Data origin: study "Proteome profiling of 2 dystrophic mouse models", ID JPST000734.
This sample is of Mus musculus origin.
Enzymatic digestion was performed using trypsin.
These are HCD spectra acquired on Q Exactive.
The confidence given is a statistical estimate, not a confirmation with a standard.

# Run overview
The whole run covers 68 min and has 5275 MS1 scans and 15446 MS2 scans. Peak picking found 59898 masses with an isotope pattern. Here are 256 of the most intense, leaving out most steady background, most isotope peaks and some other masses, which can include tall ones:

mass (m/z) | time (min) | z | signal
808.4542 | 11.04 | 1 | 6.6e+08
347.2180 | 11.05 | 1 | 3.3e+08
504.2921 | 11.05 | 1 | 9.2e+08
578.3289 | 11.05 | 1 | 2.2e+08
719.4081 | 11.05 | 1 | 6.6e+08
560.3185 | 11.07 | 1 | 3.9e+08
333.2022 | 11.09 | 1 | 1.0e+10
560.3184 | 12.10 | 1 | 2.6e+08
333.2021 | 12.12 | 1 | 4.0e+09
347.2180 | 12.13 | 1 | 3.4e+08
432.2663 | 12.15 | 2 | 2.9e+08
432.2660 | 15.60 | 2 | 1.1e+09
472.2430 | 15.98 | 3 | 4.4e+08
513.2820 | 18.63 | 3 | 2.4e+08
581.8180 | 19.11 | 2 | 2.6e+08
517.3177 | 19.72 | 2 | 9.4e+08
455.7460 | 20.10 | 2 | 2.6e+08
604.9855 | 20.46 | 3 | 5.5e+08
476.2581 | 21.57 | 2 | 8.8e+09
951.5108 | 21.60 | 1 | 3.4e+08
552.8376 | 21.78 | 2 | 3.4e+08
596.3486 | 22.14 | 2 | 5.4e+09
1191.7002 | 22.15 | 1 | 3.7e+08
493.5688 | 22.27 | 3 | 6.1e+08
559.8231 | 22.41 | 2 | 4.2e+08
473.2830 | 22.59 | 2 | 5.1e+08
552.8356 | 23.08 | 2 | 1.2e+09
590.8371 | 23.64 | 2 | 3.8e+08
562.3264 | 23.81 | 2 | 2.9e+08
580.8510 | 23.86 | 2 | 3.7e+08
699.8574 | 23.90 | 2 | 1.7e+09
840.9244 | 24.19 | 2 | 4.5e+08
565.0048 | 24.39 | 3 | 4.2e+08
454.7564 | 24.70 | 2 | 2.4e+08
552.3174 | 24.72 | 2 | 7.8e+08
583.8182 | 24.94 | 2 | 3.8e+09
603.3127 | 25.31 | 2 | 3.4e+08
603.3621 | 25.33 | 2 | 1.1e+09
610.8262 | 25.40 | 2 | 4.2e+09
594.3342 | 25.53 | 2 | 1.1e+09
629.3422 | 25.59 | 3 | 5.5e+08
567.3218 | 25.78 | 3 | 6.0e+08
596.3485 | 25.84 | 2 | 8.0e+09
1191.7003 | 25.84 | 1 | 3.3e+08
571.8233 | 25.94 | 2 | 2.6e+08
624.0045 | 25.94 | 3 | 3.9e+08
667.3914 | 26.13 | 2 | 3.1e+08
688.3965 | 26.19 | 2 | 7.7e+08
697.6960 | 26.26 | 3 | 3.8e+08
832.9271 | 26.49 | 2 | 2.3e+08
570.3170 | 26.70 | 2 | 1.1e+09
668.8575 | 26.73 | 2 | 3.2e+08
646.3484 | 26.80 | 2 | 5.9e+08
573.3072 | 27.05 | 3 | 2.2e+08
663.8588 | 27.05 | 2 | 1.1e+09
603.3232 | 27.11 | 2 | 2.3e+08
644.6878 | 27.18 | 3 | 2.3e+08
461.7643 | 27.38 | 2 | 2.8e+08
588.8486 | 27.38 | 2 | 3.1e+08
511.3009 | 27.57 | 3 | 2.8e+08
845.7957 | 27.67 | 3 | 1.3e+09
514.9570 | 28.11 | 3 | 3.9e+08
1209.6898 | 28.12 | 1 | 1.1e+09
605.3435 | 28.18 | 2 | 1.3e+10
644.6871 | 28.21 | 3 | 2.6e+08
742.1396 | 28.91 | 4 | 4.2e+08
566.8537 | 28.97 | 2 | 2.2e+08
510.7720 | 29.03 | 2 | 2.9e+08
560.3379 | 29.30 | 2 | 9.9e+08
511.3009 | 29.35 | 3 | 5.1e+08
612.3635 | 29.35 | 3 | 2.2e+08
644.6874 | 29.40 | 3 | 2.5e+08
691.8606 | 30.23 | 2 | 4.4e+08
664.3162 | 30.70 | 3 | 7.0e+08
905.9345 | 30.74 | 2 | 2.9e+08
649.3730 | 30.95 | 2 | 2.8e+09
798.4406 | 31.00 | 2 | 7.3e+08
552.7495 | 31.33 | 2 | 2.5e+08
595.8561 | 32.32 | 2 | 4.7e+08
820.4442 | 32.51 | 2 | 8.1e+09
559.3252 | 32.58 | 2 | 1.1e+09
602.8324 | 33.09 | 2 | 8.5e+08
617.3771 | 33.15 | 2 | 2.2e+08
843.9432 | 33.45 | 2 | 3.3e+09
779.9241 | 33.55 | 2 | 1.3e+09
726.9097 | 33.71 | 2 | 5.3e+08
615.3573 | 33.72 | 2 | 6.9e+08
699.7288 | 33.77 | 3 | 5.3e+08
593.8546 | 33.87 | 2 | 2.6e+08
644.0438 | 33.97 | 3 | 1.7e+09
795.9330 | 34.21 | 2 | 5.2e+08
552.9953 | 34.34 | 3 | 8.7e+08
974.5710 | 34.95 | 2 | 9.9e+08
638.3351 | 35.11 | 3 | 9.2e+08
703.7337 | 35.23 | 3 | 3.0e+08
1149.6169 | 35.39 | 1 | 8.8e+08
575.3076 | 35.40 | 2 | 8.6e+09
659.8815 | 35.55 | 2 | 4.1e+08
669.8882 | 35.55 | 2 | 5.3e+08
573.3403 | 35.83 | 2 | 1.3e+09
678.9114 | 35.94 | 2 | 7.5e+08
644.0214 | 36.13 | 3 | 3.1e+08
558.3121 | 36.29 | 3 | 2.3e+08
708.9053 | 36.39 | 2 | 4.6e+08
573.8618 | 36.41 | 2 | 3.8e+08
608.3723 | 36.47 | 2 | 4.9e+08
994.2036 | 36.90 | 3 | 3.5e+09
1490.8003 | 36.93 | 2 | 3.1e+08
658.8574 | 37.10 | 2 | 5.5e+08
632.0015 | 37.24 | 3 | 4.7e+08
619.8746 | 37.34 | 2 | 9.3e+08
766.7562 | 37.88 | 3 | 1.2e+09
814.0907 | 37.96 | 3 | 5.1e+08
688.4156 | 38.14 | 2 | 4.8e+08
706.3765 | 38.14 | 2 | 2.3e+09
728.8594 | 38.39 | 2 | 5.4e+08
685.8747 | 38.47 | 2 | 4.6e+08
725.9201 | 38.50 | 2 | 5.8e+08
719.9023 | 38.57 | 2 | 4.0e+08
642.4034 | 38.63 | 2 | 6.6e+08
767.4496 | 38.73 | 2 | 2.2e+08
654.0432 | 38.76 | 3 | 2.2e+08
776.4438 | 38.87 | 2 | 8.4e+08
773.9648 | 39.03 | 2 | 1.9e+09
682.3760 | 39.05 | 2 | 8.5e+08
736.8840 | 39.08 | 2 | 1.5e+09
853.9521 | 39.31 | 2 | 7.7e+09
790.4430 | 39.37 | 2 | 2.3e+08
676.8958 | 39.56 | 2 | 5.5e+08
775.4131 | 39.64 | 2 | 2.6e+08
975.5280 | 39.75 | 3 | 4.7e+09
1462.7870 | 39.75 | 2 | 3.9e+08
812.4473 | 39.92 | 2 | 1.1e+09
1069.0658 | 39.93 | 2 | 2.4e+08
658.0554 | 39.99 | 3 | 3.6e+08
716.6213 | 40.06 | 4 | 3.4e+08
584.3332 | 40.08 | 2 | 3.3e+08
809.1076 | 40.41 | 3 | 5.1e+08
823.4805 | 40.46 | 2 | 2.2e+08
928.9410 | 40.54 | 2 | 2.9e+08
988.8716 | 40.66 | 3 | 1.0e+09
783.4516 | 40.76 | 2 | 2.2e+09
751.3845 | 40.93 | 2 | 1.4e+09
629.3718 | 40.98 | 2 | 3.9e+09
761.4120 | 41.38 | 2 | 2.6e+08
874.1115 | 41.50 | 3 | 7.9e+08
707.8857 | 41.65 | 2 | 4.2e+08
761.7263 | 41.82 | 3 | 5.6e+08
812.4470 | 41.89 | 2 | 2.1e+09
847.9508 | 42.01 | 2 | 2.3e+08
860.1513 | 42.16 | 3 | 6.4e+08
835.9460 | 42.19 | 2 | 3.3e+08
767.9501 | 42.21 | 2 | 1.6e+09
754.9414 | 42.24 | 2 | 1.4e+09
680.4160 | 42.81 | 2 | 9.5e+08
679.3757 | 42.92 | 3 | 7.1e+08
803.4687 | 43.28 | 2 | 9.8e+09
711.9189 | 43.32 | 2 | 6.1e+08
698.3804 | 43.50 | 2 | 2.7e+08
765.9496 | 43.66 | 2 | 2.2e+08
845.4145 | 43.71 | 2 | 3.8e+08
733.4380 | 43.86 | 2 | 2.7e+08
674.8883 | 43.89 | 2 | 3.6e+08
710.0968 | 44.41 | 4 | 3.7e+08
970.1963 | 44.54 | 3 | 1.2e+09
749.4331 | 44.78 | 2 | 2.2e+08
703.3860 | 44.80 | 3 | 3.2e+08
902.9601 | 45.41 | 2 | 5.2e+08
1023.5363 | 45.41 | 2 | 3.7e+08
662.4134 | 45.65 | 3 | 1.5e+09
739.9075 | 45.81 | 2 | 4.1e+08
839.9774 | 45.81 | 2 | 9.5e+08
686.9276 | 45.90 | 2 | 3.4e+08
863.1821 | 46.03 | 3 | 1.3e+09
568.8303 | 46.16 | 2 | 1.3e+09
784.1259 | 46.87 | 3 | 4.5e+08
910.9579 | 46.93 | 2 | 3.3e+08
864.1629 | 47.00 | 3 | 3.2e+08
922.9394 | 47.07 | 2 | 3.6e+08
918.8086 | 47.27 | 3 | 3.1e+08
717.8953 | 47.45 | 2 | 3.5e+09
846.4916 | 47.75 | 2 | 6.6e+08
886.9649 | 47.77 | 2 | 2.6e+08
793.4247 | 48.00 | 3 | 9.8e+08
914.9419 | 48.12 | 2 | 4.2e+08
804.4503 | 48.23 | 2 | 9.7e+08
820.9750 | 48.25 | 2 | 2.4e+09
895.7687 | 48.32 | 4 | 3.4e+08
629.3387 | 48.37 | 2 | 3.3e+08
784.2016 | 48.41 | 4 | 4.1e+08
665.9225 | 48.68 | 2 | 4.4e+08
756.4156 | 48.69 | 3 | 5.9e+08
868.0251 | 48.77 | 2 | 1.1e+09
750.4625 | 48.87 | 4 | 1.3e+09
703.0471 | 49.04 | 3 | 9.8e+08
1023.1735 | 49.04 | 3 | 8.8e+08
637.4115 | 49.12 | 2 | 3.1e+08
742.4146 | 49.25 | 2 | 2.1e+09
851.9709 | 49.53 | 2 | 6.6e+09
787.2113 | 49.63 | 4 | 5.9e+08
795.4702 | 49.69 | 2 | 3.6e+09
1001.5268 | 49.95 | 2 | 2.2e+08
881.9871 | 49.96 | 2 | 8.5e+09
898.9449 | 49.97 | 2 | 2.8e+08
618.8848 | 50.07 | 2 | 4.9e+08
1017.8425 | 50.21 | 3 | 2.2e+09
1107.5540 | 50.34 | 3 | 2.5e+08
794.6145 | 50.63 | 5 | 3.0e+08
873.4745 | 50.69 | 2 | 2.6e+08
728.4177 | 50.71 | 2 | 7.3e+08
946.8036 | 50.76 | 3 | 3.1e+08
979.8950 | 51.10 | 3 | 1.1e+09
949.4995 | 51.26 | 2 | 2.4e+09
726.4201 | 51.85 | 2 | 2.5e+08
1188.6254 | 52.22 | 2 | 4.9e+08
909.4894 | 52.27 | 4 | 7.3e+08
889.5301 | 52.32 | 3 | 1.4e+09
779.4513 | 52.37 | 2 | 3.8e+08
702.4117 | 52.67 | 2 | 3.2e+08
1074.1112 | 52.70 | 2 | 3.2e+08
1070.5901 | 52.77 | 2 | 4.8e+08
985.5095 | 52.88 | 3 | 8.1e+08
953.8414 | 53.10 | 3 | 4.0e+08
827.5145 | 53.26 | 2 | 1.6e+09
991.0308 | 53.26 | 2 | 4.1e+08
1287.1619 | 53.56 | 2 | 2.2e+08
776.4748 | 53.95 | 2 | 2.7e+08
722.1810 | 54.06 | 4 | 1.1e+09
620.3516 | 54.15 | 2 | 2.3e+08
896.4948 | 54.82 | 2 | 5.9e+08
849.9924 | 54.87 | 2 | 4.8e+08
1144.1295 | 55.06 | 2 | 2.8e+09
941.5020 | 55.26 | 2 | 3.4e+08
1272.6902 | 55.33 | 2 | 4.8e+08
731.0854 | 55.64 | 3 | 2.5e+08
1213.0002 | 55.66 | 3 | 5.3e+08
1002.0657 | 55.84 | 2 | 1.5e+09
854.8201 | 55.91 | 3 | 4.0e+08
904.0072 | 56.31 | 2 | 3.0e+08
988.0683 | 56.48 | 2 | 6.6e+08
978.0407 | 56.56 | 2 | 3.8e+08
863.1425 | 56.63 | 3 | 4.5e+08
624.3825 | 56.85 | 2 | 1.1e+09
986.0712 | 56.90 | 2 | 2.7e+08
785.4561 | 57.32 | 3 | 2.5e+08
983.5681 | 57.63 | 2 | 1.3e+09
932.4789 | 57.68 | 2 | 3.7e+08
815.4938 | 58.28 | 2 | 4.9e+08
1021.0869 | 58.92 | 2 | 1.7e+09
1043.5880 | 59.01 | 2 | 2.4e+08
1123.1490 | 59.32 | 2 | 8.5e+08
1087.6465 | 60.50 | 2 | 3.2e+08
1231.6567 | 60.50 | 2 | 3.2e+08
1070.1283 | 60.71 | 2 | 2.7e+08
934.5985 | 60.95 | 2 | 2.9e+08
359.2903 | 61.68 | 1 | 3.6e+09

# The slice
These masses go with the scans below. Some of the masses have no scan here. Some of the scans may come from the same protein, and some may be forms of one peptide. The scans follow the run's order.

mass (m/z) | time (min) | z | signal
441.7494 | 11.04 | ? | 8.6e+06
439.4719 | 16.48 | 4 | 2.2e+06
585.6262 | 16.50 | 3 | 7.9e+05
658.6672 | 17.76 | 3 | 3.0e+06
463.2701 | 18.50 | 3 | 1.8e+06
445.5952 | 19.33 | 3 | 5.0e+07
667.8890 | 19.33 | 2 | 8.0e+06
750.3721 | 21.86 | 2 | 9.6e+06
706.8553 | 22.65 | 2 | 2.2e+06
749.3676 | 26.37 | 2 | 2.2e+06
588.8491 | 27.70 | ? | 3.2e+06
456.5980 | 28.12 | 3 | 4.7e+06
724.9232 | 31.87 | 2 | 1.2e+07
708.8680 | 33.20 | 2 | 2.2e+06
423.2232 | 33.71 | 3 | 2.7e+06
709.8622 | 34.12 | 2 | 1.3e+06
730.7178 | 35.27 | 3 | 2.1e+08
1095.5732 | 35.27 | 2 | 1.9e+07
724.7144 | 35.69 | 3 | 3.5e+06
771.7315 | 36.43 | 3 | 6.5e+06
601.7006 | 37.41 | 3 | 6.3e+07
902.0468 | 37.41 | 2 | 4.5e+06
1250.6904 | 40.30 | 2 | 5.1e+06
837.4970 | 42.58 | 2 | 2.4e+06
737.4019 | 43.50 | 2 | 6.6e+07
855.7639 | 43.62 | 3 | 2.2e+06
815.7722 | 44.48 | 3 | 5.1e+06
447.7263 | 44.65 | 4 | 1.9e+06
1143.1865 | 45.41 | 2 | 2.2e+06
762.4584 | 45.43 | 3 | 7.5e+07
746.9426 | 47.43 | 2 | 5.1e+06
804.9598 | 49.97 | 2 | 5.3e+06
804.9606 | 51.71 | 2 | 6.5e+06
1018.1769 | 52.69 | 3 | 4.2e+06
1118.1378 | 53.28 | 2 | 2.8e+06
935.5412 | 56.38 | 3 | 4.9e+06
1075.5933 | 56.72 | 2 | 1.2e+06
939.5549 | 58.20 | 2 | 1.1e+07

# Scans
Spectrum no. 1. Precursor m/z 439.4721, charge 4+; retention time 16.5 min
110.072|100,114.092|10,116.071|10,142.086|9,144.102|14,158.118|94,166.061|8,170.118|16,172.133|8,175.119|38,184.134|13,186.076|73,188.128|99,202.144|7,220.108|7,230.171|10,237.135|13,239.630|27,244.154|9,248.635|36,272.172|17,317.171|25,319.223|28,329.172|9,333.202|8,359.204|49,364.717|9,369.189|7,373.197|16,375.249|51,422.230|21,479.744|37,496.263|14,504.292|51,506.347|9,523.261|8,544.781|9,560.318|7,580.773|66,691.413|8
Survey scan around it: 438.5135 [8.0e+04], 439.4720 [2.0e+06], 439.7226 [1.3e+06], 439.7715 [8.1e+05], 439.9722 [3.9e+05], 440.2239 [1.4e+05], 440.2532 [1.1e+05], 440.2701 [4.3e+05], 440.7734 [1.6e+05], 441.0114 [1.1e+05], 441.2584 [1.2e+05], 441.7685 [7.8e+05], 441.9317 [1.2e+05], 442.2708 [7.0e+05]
Possible peptides:
  (tmt)-LNRDDDSDVHSPR (firm)
Peak identities: 175.119 y1; 272.172 y2; 359.204 y3; 496.263 y4; 248.635 y4²⁺; 364.717 b4²⁺; 422.230 b5²⁺; 479.744 b6²⁺; 523.261 b7²⁺; 580.773 b8²⁺; 239.630 y4-H2O²⁺; 237.135 int VH; 110.072 Imm-H; 230.171 cleaved tag

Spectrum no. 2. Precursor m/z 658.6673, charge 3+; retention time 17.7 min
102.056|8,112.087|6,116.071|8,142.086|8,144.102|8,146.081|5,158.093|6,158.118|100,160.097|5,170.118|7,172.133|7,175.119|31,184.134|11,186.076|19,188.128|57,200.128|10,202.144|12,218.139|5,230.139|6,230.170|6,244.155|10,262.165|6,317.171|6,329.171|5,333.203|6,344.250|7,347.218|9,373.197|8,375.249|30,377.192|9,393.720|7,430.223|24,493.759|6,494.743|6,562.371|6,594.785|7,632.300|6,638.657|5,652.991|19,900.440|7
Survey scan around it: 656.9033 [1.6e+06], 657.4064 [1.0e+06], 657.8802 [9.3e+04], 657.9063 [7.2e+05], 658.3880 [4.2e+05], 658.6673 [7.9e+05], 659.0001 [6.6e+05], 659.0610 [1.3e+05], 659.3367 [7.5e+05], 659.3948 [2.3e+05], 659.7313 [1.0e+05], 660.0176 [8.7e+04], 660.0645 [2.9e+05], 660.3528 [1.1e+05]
Possible peptides:
  (tmt)-RAAEEAEEAREQAER (good)
Peak identities: 175.119 y1; 632.300 y5; 430.223 y7²⁺; 494.743 y8²⁺; 594.785 y10²⁺; 393.720 b5²⁺; 493.759 b7²⁺; 900.440 b14²⁺; 158.093 y1-NH3; 652.991 parent-NH3³⁺; 102.056 Imm-E; 112.087 Imm-R-NH3; 230.170 cleaved tag

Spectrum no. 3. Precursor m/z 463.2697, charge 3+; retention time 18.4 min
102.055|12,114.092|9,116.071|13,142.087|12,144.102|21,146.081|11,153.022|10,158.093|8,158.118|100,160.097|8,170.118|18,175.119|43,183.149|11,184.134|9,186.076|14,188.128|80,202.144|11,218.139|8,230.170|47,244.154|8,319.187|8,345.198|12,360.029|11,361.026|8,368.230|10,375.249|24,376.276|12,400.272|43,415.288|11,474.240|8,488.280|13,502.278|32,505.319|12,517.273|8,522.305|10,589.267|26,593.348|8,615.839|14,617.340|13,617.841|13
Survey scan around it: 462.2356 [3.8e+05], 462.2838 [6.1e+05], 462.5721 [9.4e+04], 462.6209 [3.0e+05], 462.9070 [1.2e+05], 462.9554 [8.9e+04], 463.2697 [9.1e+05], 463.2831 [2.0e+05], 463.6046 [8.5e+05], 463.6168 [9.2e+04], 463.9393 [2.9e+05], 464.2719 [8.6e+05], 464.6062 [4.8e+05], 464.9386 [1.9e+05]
Possible peptides:
  (tmt)-DEDGK(tmt)PIR (firm)
Peak identities: 175.119 y1; 400.272 y5²⁺; 522.305 y7²⁺; 345.198 b1; 474.240 b2; 589.267 b3; 502.278 b5²⁺; 158.093 y1-NH3; 368.230 y3-NH3; 102.055 Imm-E; 230.170 cleaved tag

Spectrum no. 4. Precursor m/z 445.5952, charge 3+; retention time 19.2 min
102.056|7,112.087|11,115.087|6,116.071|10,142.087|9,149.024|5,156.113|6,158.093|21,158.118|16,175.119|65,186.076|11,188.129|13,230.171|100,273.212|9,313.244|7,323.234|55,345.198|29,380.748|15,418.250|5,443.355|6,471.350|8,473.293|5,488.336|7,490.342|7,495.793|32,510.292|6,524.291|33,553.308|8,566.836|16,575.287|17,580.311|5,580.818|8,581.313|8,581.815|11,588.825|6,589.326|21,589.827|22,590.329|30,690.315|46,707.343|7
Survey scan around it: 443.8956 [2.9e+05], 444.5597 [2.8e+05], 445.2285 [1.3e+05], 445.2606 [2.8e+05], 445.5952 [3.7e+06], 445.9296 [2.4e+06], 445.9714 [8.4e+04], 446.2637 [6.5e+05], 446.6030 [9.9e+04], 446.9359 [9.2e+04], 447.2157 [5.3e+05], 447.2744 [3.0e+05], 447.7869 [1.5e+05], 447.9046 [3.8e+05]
Possible peptides:
  (tmt)-DTEDK(tmt)LR (good)
Peak identities: 175.119 y1; 323.234 y3²⁺; 380.748 y4²⁺; 495.793 y6²⁺; 345.198 b1; 575.287 b3; 690.315 b4; 524.291 b5²⁺; 158.093 y1-NH3; 418.250 a2; 443.355 int K(tmt)L-CO; 471.350 int K(tmt)L; 473.293 int DK(tmt); 102.056 Imm-E; 112.087 Imm-R-NH3; 230.171 cleaved tag

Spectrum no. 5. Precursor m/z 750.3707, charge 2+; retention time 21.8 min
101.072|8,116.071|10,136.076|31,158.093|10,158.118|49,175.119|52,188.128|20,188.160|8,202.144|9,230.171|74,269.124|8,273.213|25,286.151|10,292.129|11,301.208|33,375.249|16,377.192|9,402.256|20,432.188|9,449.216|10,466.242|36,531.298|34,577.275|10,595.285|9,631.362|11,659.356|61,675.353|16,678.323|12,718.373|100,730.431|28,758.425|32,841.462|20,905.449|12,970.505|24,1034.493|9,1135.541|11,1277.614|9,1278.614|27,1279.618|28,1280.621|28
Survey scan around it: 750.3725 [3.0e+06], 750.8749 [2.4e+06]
Possible peptides:
  (tmt)-ATEQVM(ox)EYQR (firm)
Peak identities: 175.119 y1; 466.242 y3; 595.285 y4; 301.208 b1; 402.256 b2; 531.298 b3; 659.356 b4; 758.425 b5; 158.093 y1-NH3; 286.151 y2-NH3; 449.216 y3-NH3; 577.275 y4-H2O; 678.323 y5-CH4SO; 905.449 y7-CH4SO; 1034.493 y8-CH4SO; 1135.541 y9-CH4SO; 841.462 b6-CH4SO; 970.505 b7-CH4SO; 273.213 a1; 631.362 a4; 730.431 a5; 718.373 parent-CH4SO²⁺; 292.129 int YQ; 101.072 Imm-Q; 136.076 Imm-Y; 230.171 cleaved tag

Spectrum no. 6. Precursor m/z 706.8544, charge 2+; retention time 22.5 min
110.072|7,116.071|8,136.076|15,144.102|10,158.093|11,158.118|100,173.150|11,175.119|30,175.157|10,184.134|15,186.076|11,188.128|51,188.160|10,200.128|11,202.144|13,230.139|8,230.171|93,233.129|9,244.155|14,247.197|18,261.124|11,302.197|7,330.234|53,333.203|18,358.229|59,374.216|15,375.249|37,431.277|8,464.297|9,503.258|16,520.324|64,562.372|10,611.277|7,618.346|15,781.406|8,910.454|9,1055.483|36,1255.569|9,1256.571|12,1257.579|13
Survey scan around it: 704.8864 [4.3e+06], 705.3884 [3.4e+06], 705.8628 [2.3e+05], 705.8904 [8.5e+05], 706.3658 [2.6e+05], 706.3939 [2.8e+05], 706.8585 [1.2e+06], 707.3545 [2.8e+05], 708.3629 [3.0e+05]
Possible peptides:
  (tmt)-QPYYEEQAR (firm)
Peak identities: 175.119 y1; 374.216 y3; 503.258 y4; 1055.483 y8; 358.229 b1; 618.346 b3; 781.406 b4; 910.454 b5; 158.093 y1-NH3; 330.234 a1; 136.076 Imm-Y; 230.171 cleaved tag

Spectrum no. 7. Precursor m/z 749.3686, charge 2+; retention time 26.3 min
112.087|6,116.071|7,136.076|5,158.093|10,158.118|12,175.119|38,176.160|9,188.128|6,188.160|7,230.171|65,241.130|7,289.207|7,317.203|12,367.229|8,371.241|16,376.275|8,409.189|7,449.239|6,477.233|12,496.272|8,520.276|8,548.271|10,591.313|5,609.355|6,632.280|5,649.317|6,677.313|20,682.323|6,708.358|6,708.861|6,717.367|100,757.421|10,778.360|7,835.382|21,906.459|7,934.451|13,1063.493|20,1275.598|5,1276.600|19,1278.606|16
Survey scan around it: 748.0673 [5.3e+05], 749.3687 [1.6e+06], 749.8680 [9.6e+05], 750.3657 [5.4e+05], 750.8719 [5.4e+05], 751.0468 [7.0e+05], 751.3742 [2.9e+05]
Possible peptides:
  (tmt)-SC(cam)AETGVELM(ox)R (firm)
Peak identities: 175.119 y1; 317.203 b1; 477.233 b2; 548.271 b3; 677.313 b4; 778.360 b5; 835.382 b6; 934.451 b7; 1063.493 b8; 158.093 y1-NH3; 371.241 y3-CH4SO; 757.421 y7-CH4SO; 289.207 a1; 449.239 a2; 520.276 a3; 649.317 a4; 906.459 a7; 717.367 parent-CH4SO²⁺; 112.087 Imm-R-NH3; 230.171 cleaved tag

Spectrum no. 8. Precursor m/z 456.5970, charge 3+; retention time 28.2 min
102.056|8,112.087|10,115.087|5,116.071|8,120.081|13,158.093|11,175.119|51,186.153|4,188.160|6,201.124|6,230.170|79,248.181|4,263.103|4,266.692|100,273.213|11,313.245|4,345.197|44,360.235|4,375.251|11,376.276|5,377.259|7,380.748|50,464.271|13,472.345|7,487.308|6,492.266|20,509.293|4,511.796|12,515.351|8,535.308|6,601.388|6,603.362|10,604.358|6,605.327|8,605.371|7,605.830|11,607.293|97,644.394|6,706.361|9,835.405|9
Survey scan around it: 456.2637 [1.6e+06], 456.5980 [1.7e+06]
Possible peptides:
  (tmt)-DFDVEK(tmt)R as its M+1 isotope (firm)
Peak identities: 175.119 y1; 266.692 y2²⁺; 380.748 y4²⁺; 511.796 y6²⁺; 345.197 b1; 492.266 b2; 607.293 b3; 706.361 b4; 835.405 b5; 158.093 y1-NH3; 515.351 y2-NH3; 644.394 y3-NH3; 464.271 a2; 263.103 int FD; 487.308 int EK(tmt); 102.056 Imm-E; 112.087 Imm-R-NH3; 120.081 Imm-F; 230.170 cleaved tag

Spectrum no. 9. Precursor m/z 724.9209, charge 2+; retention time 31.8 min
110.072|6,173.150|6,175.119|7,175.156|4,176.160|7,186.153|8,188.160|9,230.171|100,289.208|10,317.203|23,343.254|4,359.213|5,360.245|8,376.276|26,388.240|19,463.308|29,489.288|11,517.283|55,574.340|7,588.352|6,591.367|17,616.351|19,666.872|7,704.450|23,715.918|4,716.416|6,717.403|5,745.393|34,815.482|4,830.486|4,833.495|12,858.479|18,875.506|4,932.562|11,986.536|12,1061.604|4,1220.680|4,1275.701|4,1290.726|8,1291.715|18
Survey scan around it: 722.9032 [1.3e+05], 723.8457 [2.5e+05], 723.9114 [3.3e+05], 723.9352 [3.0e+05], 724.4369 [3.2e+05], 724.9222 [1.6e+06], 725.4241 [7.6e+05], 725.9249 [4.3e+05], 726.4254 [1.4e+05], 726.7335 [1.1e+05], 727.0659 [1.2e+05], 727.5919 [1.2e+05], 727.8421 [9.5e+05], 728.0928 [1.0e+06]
Possible peptides:
  (tmt)-SAEVELQSK(tmt) (firm)
Peak identities: 376.276 y1; 463.308 y2; 591.367 y3; 704.450 y4; 833.495 y5; 932.562 y6; 1061.604 y7; 317.203 b1; 388.240 b2; 517.283 b3; 616.351 b4; 745.393 b5; 858.479 b6; 986.536 b7; 574.340 y3-NH3; 815.482 y5-H2O; 289.208 a1; 360.245 a2; 489.288 a3; 588.352 a4; 717.403 a5; 830.486 a6; 715.918 parent-H2O²⁺; 716.416 parent-NH3²⁺; 230.171 cleaved tag

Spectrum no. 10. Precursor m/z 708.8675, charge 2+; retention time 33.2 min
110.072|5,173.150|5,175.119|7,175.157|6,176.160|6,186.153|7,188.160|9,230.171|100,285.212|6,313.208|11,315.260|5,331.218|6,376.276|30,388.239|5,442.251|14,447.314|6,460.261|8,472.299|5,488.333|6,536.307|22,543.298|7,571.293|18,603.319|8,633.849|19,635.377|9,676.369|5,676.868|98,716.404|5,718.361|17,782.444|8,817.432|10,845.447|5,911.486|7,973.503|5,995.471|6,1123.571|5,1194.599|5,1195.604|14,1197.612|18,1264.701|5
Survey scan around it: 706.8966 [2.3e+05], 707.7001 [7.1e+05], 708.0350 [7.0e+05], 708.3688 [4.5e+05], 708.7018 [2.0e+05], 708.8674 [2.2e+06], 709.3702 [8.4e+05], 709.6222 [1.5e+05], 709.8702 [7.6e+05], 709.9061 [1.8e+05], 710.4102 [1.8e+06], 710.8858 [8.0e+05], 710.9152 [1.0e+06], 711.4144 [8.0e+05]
Possible peptides:
  (tmt)-M(ox)EEFVC(cam)K(tmt) (good)
Peak identities: 376.276 y1; 536.307 y2; 635.377 y3; 782.444 y4; 911.486 y5; 442.251 b2-CH4SO; 571.293 b3-CH4SO; 718.361 b4-CH4SO; 817.432 b5-CH4SO; 676.868 parent-CH4SO²⁺; 230.171 cleaved tag

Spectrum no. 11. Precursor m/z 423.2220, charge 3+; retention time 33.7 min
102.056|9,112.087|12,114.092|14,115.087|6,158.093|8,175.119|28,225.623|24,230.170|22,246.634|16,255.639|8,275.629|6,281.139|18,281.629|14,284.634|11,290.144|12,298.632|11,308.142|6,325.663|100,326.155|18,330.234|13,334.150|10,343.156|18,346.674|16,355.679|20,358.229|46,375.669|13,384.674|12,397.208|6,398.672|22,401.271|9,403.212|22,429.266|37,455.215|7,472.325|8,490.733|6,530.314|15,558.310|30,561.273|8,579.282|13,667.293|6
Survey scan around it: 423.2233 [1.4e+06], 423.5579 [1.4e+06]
Possible peptides: no reliable match

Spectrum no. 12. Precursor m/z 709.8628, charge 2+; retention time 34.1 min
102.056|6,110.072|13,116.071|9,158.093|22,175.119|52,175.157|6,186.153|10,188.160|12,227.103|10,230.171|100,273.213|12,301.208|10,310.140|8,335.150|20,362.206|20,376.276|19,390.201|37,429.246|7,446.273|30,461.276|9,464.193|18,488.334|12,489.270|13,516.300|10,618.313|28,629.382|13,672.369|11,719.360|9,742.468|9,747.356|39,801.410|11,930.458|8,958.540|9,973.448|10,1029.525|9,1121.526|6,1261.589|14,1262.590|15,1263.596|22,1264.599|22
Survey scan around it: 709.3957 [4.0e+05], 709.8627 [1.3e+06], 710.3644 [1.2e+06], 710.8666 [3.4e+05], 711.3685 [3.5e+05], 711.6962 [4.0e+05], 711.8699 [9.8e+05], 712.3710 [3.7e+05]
Possible peptides: no peptide assigned

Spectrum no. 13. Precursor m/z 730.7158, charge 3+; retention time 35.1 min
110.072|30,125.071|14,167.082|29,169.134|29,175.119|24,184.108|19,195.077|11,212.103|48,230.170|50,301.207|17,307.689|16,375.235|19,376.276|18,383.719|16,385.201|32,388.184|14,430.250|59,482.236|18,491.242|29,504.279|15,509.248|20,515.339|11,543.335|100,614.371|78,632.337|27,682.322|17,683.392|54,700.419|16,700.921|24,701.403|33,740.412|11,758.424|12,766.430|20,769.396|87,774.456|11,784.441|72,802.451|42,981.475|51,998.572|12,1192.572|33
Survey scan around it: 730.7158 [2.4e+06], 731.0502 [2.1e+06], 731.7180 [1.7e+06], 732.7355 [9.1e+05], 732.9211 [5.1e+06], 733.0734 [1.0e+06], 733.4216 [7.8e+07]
Possible peptides:
  (tmt)-AELASTPVPNPDHQESLR (firm)
Peak identities: 175.119 y1; 375.235 y3; 504.279 y4; 632.337 y5; 769.396 y6; 385.201 y6²⁺; 981.475 y8; 491.242 y8²⁺; 1192.572 y10; 301.207 b1; 430.250 b2; 543.335 b3; 614.371 b4; 701.403 b5; 802.451 b6; 998.572 b8; 482.236 y8-H2O²⁺; 683.392 b5-H2O; 784.441 b6-H2O; 515.339 a3; 774.456 a6; 184.108 int PN-CO; 212.103 int PN; 110.072 Imm-H; 230.170 cleaved tag

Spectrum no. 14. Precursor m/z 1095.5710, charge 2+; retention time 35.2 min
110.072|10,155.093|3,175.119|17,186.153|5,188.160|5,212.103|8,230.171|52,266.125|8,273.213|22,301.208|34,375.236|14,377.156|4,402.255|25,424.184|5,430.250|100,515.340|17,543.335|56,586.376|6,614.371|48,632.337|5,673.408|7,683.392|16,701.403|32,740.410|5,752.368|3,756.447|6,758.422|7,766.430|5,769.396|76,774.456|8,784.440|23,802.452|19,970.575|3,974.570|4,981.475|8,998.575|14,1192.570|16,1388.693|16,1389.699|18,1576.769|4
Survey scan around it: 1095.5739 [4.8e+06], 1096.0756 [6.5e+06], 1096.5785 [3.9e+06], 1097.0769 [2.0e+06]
Same neutral mass as scan 13, in a different charge state and at about the same time. Recurring here: scan 13's b6, b8, y1, y3, y5, y6, y8 and y10.
Possible peptides:
  (tmt)-AELASTPVPNPDHQESLR (firm)
Peak identities: 175.119 y1; 375.236 y3; 632.337 y5; 769.396 y6; 981.475 y8; 1192.570 y10; 1388.693 y12; 1576.769 y14; 301.208 b1; 430.250 b2; 543.335 b3; 614.371 b4; 701.403 b5; 802.452 b6; 998.575 b8; 752.368 y6-NH3; 683.392 b5-H2O; 784.440 b6-H2O; 273.213 a1; 402.255 a2; 515.340 a3; 586.376 a4; 673.408 a5; 774.456 a6; 970.575 a8; 212.103 int PN; 266.125 int HQ; 424.184 int PNPD; 110.072 Imm-H; 230.171 cleaved tag; 1389.699 y12 iso1

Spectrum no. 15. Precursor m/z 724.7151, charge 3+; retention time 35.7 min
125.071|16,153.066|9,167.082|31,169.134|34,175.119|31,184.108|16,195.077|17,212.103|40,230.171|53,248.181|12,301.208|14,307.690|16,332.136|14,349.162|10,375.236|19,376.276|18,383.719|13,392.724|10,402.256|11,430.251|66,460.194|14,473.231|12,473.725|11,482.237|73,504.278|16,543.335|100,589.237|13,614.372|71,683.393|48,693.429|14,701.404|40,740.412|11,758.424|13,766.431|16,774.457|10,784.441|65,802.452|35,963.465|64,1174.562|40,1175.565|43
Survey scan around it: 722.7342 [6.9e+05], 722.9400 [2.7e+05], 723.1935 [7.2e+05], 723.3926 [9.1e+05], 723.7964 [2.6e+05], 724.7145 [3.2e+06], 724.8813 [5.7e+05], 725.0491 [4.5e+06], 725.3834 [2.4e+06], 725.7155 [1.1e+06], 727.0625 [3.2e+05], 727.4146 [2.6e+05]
Relative to scan 13, this peptide measures about 18.00 Da lighter. Recurring here: that scan's b2, b3, b4, b5, b6, y1, y3 and y4. Shifted by that mass, divided by the ion's charge: that scan's y8 to 963.465, y8²⁺ to 482.237, y10 to 1174.562.
Possible peptides:
  (tmt)-AELASTPVPNPD(-h2o)HQESLR (good)
Peak identities: 175.119 y1; 375.236 y3; 504.278 y4; 963.465 y8; 482.237 y8²⁺; 1174.562 y10; 301.208 b1; 430.251 b2; 543.335 b3; 614.372 b4; 701.404 b5; 802.452 b6; 473.231 y8-H2O²⁺; 473.725 y8-NH3²⁺; 683.393 b5-H2O; 784.441 b6-H2O; 402.256 a2; 774.457 a6; 167.082 int PD(-h2o)-CO; 184.108 int PN-CO; 195.077 int PD(-h2o); 212.103 int PN; 332.136 int PD(-h2o)H; 460.194 int PD(-h2o)HQ; 589.237 int PD(-h2o)HQE; 230.171 cleaved tag; 1175.565 y10 iso1

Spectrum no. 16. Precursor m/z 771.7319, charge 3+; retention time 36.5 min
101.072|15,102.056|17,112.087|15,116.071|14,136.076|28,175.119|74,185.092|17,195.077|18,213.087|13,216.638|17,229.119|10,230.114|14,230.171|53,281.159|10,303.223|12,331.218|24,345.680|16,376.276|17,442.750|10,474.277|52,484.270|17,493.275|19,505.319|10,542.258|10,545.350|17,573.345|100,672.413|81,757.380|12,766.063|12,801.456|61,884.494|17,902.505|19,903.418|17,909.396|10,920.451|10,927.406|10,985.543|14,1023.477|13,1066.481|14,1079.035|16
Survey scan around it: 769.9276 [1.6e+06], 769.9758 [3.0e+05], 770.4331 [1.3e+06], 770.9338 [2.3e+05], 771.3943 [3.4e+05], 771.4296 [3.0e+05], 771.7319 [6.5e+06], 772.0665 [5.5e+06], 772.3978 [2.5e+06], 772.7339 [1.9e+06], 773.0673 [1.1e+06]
Possible peptides:
  (tmt)-TE(me)VVETTQVYTEEETRR (good)
Peak identities: 175.119 y1; 216.638 y3²⁺; 281.159 y4²⁺; 345.680 y5²⁺; 920.451 y7; 542.258 y8²⁺; 331.218 b1; 474.277 b2; 573.345 b3; 672.413 b4; 801.456 b5; 902.505 b6; 903.418 y7-NH3; 1066.481 y8-NH3; 884.494 b6-H2O; 985.543 b7-H2O; 303.223 a1; 545.350 a3; 766.063 parent-NH3³⁺; 229.119 int VE; 230.114 int TQ; 101.072 Imm-Q; 102.056 Imm-E; 112.087 Imm-R-NH3; 136.076 Imm-Y; 230.171 cleaved tag

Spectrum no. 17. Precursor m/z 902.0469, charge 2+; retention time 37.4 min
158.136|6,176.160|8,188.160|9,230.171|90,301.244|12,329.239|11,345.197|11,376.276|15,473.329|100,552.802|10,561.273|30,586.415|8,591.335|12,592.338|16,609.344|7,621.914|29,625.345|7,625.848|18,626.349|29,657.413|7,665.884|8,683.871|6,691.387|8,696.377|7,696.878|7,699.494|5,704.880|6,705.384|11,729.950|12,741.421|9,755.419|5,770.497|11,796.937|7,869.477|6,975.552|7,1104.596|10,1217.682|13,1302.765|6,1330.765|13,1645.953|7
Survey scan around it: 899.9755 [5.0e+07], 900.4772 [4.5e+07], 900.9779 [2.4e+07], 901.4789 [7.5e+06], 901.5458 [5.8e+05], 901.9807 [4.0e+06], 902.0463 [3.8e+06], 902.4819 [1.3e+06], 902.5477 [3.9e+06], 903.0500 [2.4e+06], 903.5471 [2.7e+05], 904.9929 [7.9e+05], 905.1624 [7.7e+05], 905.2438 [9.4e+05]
Possible peptides:
  (tmt)-DTDGK(tmt)ELLPK(tmt) (firm)
Peak identities: 376.276 y1; 473.329 y2; 586.415 y3; 699.494 y4; 621.914 y7²⁺; 729.950 y9²⁺; 345.197 b1; 561.273 b3; 975.552 b5; 1104.596 b6; 552.802 b6²⁺; 1217.682 b7; 609.344 b7²⁺; 1330.765 b8; 665.884 b8²⁺; 1302.765 a8; 657.413 int GK(tmt)EL; 230.171 cleaved tag

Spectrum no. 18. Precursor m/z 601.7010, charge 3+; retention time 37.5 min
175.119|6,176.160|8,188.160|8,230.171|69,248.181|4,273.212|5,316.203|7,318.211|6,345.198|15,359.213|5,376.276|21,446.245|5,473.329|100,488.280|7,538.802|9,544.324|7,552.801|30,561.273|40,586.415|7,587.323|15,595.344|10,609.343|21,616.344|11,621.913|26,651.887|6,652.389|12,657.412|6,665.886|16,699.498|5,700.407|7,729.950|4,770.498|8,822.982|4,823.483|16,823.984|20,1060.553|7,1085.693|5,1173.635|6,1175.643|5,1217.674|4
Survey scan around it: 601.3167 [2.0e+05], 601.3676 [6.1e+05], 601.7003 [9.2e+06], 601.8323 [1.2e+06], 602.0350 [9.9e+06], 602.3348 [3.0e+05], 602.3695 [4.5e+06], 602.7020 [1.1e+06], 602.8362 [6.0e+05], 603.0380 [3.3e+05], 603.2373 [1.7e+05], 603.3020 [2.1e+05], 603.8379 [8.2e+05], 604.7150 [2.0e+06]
Same neutral mass as scan 17, in a different charge state and at about the same time. Shared peaks include that scan's b7²⁺, b8²⁺, y1, y2, y3, y4, y7²⁺ and y9²⁺.
Possible peptides:
  (tmt)-DTDGK(tmt)ELLPK(tmt) (firm)
Peak identities: 376.276 y1; 473.329 y2; 586.415 y3; 699.498 y4; 621.913 y7²⁺; 729.950 y9²⁺; 345.198 b1; 446.245 b2; 561.273 b3; 488.280 b5²⁺; 552.801 b6²⁺; 1217.674 b7; 609.343 b7²⁺; 665.886 b8²⁺; 657.412 int GK(tmt)EL; 230.171 cleaved tag

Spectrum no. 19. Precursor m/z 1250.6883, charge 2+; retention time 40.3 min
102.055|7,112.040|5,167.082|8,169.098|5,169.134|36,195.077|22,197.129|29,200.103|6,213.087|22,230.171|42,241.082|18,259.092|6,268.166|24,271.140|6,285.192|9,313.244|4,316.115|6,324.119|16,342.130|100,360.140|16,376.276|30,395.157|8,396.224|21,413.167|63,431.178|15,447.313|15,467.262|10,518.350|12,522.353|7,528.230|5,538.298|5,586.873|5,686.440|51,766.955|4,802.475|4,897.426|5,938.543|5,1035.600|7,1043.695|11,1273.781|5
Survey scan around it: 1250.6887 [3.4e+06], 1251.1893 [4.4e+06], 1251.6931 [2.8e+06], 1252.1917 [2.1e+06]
Possible peptides:
  (ac)-SETAPVAQAASTATEK(tmt)PAAAK(tmt) (firm)
Peak identities: 376.276 y1; 447.313 y2; 518.350 y3; 686.440 y5; 1043.695 y6; 1273.781 y8; 766.955 y11²⁺; 802.475 y12²⁺; 1035.600 y17²⁺; 259.092 b2; 360.140 b3; 431.178 b4; 528.230 b5; 897.426 b9; 241.082 b2-H2O; 342.130 b3-H2O; 413.167 b4-H2O; 102.055 a1; 169.098 int AP; 169.134 int PV-CO; 197.129 int PV; 200.103 int AQ; 268.166 int APV; 271.140 int AQA; 396.224 int PVAQ; 467.262 int PVAQA; 538.298 int PVAQAA; 230.171 cleaved tag

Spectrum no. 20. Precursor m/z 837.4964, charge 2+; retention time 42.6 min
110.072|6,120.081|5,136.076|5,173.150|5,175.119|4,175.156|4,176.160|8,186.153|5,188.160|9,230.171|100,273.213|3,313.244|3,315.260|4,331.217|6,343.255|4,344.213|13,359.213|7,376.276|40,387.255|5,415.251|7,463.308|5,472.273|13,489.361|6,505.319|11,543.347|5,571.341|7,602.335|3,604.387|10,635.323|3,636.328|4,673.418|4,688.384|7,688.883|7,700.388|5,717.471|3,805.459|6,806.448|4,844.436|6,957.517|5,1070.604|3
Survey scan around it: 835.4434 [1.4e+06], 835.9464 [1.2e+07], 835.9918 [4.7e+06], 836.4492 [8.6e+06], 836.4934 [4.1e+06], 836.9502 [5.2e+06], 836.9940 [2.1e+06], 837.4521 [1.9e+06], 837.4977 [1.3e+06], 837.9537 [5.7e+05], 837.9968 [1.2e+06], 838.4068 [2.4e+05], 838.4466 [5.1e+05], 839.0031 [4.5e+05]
Possible peptides:
  (tmt)-NAGVEGSLIVEK(tmt) (firm)
Peak identities: 376.276 y1; 505.319 y2; 604.387 y3; 717.471 y4; 344.213 b1; 415.251 b2; 472.273 b3; 571.341 b4; 700.388 b5; 844.436 b7; 957.517 b8; 1070.604 b9; 387.255 a2; 543.347 a4; 230.171 cleaved tag

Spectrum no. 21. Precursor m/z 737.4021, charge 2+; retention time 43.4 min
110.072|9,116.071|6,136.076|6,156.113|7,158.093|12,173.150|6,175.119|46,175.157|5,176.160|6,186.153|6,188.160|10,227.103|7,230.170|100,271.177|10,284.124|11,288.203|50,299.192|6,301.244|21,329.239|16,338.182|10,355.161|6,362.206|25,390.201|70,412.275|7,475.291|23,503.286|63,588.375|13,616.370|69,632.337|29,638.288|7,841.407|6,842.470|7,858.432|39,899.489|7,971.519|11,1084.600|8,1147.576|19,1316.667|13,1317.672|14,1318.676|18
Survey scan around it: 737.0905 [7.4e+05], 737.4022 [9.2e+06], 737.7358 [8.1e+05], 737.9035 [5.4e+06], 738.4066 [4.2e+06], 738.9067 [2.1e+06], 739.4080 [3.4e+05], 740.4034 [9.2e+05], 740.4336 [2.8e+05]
Possible peptides:
  (tmt)-C(cam)LLPEGASELR (firm)
Peak identities: 175.119 y1; 288.203 y2; 632.337 y6; 858.432 y8; 971.519 y9; 1084.600 y10; 390.201 b1; 503.286 b2; 616.370 b3; 842.470 b5; 899.489 b6; 158.093 y1-NH3; 271.177 y2-NH3; 841.407 y8-NH3; 362.206 a1; 475.291 a2; 588.375 a3; 227.103 int PE; 284.124 int PEG; 355.161 int PEGA; 230.170 cleaved tag

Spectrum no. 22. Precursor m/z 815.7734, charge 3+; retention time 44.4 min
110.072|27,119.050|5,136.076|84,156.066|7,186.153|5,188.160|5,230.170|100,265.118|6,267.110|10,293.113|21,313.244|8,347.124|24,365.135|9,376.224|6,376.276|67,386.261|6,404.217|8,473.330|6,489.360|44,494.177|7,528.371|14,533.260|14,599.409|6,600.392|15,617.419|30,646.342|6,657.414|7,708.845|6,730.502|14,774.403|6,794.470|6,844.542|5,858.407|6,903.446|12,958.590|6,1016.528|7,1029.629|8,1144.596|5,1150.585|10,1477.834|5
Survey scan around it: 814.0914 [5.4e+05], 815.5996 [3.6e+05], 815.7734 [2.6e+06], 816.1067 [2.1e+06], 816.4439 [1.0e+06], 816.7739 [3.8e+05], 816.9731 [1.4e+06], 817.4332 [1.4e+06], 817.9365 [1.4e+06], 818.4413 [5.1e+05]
Possible peptides:
  (tmt)-TYEEGLK(succ)HEANNLQLK(tmt) (good)
Peak identities: 376.276 y1; 489.360 y2; 617.419 y3; 730.502 y4; 844.542 y5; 958.590 y6; 1029.629 y7; 1150.585 b7; 708.845 b9²⁺; 858.407 b12²⁺; 599.409 y3-H2O; 600.392 y3-NH3; 265.118 int YE-CO; 267.110 int HE; 293.113 int YE; 110.072 Imm-H; 136.076 Imm-Y; 230.170 cleaved tag

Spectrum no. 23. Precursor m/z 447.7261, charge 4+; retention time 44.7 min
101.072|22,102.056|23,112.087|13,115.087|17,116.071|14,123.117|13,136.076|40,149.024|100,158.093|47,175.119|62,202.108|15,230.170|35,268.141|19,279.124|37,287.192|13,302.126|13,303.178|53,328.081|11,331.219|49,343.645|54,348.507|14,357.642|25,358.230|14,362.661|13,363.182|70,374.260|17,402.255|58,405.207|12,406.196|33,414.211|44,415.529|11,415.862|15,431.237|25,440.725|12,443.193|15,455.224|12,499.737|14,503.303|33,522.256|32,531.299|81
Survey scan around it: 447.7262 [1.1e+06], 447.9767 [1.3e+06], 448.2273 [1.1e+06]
Possible peptides:
  (tmt)-TAEAQLAYELQGAR with a calcium ion in place of two protons (+37.947 Da) (unlocalised) (tentative)
Peak identities: 175.119 y1; 303.178 y3; 431.237 y4; 331.219 b1; 402.255 b2; 531.299 b3; 158.093 y1-NH3; 414.211 y4-NH3; 374.260 a2; 503.303 a3; 101.072 Imm-Q; 102.056 Imm-E; 112.087 Imm-R-NH3; 136.076 Imm-Y; 230.170 cleaved tag

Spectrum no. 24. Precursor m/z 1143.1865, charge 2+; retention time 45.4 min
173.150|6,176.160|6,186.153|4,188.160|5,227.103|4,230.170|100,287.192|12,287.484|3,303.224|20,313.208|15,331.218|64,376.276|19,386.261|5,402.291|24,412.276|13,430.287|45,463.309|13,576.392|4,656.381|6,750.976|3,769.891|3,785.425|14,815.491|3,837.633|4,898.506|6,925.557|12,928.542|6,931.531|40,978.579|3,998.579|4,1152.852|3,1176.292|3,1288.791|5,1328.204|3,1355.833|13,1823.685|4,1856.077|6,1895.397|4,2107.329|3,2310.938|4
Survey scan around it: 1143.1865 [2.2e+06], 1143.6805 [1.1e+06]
Possible peptides:
  (tmt)-TVPEELVK(tmt)PEELSK(tmt) (firm)
Peak identities: 376.276 y1; 463.309 y2; 576.392 y3; 931.531 y6; 1288.791 y7; 750.976 y9²⁺; 815.491 y10²⁺; 1856.077 y12; 928.542 y12²⁺; 331.218 b1; 430.287 b2; 656.381 b4; 785.425 b5; 898.506 b6; 412.276 b2-H2O; 303.224 a1; 402.291 a2; 227.103 int PE; 925.557 int PEELVK(tmt); 230.170 cleaved tag

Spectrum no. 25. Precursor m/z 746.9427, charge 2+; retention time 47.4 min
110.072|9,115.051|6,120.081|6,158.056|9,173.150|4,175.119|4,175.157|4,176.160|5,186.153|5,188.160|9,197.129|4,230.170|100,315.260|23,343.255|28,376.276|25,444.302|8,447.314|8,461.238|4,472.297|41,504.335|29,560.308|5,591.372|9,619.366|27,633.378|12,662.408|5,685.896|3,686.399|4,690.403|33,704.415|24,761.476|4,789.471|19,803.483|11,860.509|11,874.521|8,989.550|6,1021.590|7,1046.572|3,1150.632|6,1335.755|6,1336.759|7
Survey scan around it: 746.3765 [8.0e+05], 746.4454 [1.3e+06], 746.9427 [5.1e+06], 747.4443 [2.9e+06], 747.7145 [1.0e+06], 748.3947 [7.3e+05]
Possible peptides:
  (tmt)-IEFAVAEGAK(tmt) (firm)
Peak identities: 376.276 y1; 447.314 y2; 504.335 y3; 633.378 y4; 704.415 y5; 803.483 y6; 874.521 y7; 1021.590 y8; 1150.632 y9; 343.255 b1; 472.297 b2; 619.366 b3; 690.403 b4; 789.471 b5; 860.509 b6; 989.550 b7; 1046.572 b8; 686.399 y5-H2O; 315.260 a1; 444.302 a2; 591.372 a3; 662.408 a4; 761.476 a5; 120.081 Imm-F; 230.170 cleaved tag

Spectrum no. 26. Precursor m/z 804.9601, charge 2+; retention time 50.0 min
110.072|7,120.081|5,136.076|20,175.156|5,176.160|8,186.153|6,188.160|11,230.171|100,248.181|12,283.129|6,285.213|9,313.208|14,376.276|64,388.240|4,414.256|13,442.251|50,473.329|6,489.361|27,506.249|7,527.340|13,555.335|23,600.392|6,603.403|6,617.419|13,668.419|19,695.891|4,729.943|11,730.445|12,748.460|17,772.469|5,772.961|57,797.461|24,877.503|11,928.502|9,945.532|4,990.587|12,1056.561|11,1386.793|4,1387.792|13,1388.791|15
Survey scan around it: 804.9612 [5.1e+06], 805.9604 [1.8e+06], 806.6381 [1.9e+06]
Possible peptides:
  (tmt)-M(ox)EILEMQLK(tmt) (firm)
Peak identities: 376.276 y1; 489.361 y2; 617.419 y3; 748.460 y4; 877.503 y5; 990.587 y6; 506.249 b2; 600.392 y3-NH3; 730.445 y4-H2O; 442.251 b2-CH4SO; 555.335 b3-CH4SO; 668.419 b4-CH4SO; 797.461 b5-CH4SO; 928.502 b6-CH4SO; 1056.561 b7-CH4SO; 772.961 parent-CH4SO²⁺; 230.171 cleaved tag

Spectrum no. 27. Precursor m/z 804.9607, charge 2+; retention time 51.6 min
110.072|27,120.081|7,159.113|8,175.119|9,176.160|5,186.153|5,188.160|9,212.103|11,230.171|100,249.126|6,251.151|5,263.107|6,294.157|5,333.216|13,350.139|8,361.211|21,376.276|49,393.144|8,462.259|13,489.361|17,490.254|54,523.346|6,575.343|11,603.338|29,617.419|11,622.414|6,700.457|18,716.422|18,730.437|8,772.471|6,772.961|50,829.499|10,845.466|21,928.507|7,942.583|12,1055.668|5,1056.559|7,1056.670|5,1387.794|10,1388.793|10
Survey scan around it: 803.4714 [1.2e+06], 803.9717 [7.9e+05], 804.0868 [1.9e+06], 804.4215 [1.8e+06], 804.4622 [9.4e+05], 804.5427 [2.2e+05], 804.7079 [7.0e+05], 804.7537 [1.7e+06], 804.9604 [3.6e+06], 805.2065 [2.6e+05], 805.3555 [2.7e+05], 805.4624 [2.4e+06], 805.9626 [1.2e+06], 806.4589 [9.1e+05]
The same precursor as scan 26, but 2 min later. A modification may sit on another residue here, which would move the fragments between the two sites. The peaks in common include that scan's y1, y2 and y3.
Possible peptides:
  (tmt)-MEILEM(ox)QLK(tmt) (firm)
Peak identities: 376.276 y1; 489.361 y2; 617.419 y3; 361.211 b1; 490.254 b2; 603.338 b3; 716.422 b4; 845.466 b5; 700.457 y4-CH4SO; 829.499 y5-CH4SO; 942.583 y6-CH4SO; 1055.668 y7-CH4SO; 928.507 b6-CH4SO; 1056.559 b7-CH4SO; 333.216 a1; 462.259 a2; 575.343 a3; 772.961 parent-CH4SO²⁺; 230.171 cleaved tag; 1056.670 y7-CH4SO iso1

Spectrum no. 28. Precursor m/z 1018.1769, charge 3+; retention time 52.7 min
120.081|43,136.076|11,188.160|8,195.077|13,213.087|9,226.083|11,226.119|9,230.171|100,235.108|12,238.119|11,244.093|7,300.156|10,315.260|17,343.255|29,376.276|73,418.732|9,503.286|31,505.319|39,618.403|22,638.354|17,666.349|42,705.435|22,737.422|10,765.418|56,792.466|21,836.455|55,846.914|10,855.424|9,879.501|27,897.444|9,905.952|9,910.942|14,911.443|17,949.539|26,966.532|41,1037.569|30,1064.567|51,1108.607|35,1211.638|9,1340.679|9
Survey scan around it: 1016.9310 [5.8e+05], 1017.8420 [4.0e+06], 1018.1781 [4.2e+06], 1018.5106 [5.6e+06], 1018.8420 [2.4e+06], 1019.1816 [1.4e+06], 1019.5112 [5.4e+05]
Possible peptides: no peptide assigned

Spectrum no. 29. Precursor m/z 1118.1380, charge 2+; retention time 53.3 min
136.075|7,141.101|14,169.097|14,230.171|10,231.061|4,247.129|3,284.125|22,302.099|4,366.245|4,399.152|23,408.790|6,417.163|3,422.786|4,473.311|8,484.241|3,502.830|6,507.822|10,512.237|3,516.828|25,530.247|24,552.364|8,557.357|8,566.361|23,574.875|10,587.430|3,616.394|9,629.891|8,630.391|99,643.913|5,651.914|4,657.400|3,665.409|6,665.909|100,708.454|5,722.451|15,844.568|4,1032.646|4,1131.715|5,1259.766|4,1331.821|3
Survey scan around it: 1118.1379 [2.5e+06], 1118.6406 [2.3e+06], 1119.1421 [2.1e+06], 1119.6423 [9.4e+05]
Possible peptides:
  (tmt)-K(tmt)GSITSVQAIYVPADDL (firm)
Peak identities: 247.129 y2; 530.247 y5; 587.430 b1; 844.568 b4; 1032.646 b6; 1131.715 b7; 1259.766 b8; 630.391 b8²⁺; 665.909 b9²⁺; 722.451 b10²⁺; 512.237 y5-H2O; 657.400 b9-NH3²⁺; 141.101 int PA-CO; 169.097 int PA; 231.061 int DD; 284.125 int PAD; 302.099 int ADD; 399.152 int PADD; 136.075 Imm-Y; 230.171 cleaved tag

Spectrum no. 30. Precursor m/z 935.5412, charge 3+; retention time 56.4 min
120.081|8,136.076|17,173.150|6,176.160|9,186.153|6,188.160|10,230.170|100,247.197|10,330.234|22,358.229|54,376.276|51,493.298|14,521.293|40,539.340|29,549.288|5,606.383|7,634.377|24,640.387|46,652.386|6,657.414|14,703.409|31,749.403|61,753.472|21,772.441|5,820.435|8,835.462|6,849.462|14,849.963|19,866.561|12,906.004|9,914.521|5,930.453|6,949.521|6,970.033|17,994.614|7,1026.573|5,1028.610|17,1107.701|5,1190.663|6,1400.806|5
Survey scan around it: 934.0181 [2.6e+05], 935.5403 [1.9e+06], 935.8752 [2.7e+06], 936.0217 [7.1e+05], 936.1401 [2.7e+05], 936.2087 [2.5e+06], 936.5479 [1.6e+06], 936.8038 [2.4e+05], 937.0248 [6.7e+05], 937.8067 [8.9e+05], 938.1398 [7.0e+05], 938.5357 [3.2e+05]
Possible peptides:
  (tmt)-QYIN(deam)AIK(tmt)DYELQLITYK(tmt) (firm)
Peak identities: 376.276 y1; 539.340 y2; 640.387 y3; 753.472 y4; 866.561 y5; 994.614 y6; 1107.701 y7; 1028.610 y13²⁺; 358.229 b1; 521.293 b2; 634.377 b3; 749.403 b4; 820.435 b5; 703.409 b8²⁺; 849.462 b10²⁺; 906.004 b11²⁺; 970.033 b12²⁺; 1026.573 b13²⁺; 330.234 a1; 493.298 a2; 606.383 a3; 657.414 int N(deam)AIK(tmt); 136.076 Imm-Y; 230.170 cleaved tag; 849.963 b10²⁺ iso1

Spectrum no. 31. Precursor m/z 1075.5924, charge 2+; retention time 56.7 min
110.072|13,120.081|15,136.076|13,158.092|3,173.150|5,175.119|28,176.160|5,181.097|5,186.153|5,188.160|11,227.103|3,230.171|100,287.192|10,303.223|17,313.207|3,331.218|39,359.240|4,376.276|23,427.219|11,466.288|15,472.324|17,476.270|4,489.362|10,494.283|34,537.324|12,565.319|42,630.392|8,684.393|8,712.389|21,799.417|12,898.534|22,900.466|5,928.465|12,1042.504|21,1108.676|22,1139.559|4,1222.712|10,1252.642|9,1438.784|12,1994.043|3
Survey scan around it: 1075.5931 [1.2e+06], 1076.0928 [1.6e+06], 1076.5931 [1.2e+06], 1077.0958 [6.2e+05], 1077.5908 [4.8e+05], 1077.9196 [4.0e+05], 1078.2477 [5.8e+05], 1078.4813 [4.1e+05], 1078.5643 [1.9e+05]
Possible peptides:
  (tmt)-TYAFSENPLPTVEIAIR (firm)
Peak identities: 175.119 y1; 359.240 y3; 472.324 y4; 898.534 y8; 1108.676 y10; 1222.712 y11; 1438.784 y13; 331.218 b1; 494.283 b2; 565.319 b3; 712.389 b4; 799.417 b5; 928.465 b6; 1042.504 b7; 1139.559 b8; 1252.642 b9; 158.092 y1-NH3; 476.270 b2-H2O; 303.223 a1; 466.288 a2; 537.324 a3; 684.393 a4; 900.466 a6; 427.219 int PTVE; 120.081 Imm-F; 136.076 Imm-Y; 230.171 cleaved tag

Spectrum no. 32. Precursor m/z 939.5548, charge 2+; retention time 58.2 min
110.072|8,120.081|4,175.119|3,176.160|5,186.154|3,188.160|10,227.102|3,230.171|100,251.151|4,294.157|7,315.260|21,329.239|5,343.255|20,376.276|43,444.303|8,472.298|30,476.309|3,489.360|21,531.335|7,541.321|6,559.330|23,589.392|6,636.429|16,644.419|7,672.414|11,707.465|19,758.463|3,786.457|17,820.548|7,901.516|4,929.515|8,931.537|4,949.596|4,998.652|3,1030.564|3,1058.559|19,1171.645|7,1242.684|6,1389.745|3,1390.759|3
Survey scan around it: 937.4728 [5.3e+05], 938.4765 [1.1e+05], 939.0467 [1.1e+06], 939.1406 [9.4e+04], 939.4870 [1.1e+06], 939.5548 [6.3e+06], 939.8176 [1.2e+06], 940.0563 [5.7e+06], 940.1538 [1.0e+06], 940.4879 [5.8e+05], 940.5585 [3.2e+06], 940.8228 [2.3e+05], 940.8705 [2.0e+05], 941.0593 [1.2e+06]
Possible peptides:
  (tmt)-IESLNE(me)EIAFLK(tmt) (good)
Peak identities: 376.276 y1; 489.360 y2; 636.429 y3; 707.465 y4; 820.548 y5; 949.596 y6; 343.255 b1; 472.298 b2; 559.330 b3; 672.414 b4; 786.457 b5; 929.515 b6; 1058.559 b7; 1171.645 b8; 1242.684 b9; 1389.745 b10; 541.321 b3-H2O; 315.260 a1; 444.303 a2; 531.335 a3; 644.419 a4; 758.463 a5; 901.516 a6; 1030.564 a7; 120.081 Imm-F; 230.171 cleaved tag; 1390.759 b10 iso1

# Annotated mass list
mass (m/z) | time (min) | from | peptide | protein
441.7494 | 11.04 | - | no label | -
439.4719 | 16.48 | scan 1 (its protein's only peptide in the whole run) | (tmt)-LNRDDDSDVHSPR | Sorbs1 (rests on one peptide)
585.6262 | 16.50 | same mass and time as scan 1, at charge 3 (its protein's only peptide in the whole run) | (tmt)-LNRDDDSDVHSPR | Sorbs1 (rests on one peptide)
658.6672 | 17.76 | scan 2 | (tmt)-RAAEEAEEAREQAER | Plec
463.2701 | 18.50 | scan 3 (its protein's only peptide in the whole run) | (tmt)-DEDGK(tmt)PIR | Inf2 (rests on one peptide)
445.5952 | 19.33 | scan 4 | (tmt)-DTEDK(tmt)LR | Rnf123
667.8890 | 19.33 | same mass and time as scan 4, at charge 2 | (tmt)-DTEDK(tmt)LR | Rnf123
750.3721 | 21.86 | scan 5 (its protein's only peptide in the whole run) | (tmt)-ATEQVM(ox)EYQR | Dnajc28 (rests on one peptide)
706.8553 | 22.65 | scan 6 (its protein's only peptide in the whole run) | (tmt)-QPYYEEQAR | Sox13 (or a close relative) (rests on one peptide)
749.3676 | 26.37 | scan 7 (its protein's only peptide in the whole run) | (tmt)-SC(cam)AETGVELM(ox)R | Ublcp1 (rests on one peptide)
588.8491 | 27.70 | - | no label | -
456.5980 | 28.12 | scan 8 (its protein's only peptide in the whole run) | (tmt)-DFDVEK(tmt)R as its M+1 isotope | Myo18b (rests on one peptide)
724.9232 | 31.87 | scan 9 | (tmt)-SAEVELQSK(tmt) | Plec
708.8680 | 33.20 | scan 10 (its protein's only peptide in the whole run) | (tmt)-M(ox)EEFVC(cam)K(tmt) | Adipor2 (rests on one peptide)
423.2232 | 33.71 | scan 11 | no label | -
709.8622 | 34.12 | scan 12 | no label | -
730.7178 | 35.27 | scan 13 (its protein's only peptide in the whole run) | (tmt)-AELASTPVPNPDHQESLR | Synpo2l (rests on one peptide)
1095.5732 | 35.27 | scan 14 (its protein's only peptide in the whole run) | (tmt)-AELASTPVPNPDHQESLR | Synpo2l (rests on one peptide)
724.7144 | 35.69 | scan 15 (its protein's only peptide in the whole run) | (tmt)-AELASTPVPNPD(-h2o)HQESLR | Synpo2l (rests on one peptide)
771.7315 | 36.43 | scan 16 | (tmt)-TE(me)VVETTQVYTEEETRR | Plec
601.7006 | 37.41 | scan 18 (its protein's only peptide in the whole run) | (tmt)-DTDGK(tmt)ELLPK(tmt) | Pgd (rests on one peptide)
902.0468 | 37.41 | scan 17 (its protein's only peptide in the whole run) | (tmt)-DTDGK(tmt)ELLPK(tmt) | Pgd (rests on one peptide)
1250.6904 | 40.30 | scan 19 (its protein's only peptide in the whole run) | (ac)-SETAPVAQAASTATEK(tmt)PAAAK(tmt) | H1-1 (rests on one peptide)
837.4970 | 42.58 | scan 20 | (tmt)-NAGVEGSLIVEK(tmt) | Hspd1
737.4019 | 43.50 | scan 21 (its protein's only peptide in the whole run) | (tmt)-C(cam)LLPEGASELR | Rnpep (rests on one peptide)
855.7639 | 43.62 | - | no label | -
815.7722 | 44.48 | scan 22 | (tmt)-TYEEGLK(succ)HEANNLQLK(tmt) | Stip1
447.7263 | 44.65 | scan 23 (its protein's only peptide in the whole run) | (tmt)-TAEAQLAYELQGAR with a calcium ion in place of two protons (+37.947 Da); the site is not settled (only a guess) | Flot2, if the peptide is right (rests on one peptide)
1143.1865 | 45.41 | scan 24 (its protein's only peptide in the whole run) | (tmt)-TVPEELVK(tmt)PEELSK(tmt) | Prpf19 (rests on one peptide)
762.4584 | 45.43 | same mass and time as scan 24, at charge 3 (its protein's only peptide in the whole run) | (tmt)-TVPEELVK(tmt)PEELSK(tmt) | Prpf19 (rests on one peptide)
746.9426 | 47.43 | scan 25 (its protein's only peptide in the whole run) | (tmt)-IEFAVAEGAK(tmt) | Pkn2 (rests on one peptide)
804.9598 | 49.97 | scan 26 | (tmt)-M(ox)EILEMQLK(tmt) | Tpm4
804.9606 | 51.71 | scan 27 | (tmt)-MEILEM(ox)QLK(tmt) | Tpm4
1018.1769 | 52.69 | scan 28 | no label | -
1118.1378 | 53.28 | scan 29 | (tmt)-K(tmt)GSITSVQAIYVPADDL | Atp5f1b
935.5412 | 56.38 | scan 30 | (tmt)-QYIN(deam)AIK(tmt)DYELQLITYK(tmt) | Plec
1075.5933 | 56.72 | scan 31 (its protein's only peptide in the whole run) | (tmt)-TYAFSENPLPTVEIAIR | Smarcb1 (rests on one peptide)
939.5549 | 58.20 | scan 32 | (tmt)-IESLNE(me)EIAFLK(tmt) | Des

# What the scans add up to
- Scans 2, 9, 16 and 30: 4 peptides of Plectin (Plec, Q9QXS1). These scans cover residues 1419-1435, 1718-1726, 2233-2247 and 3693-3709 of its 4691 residues.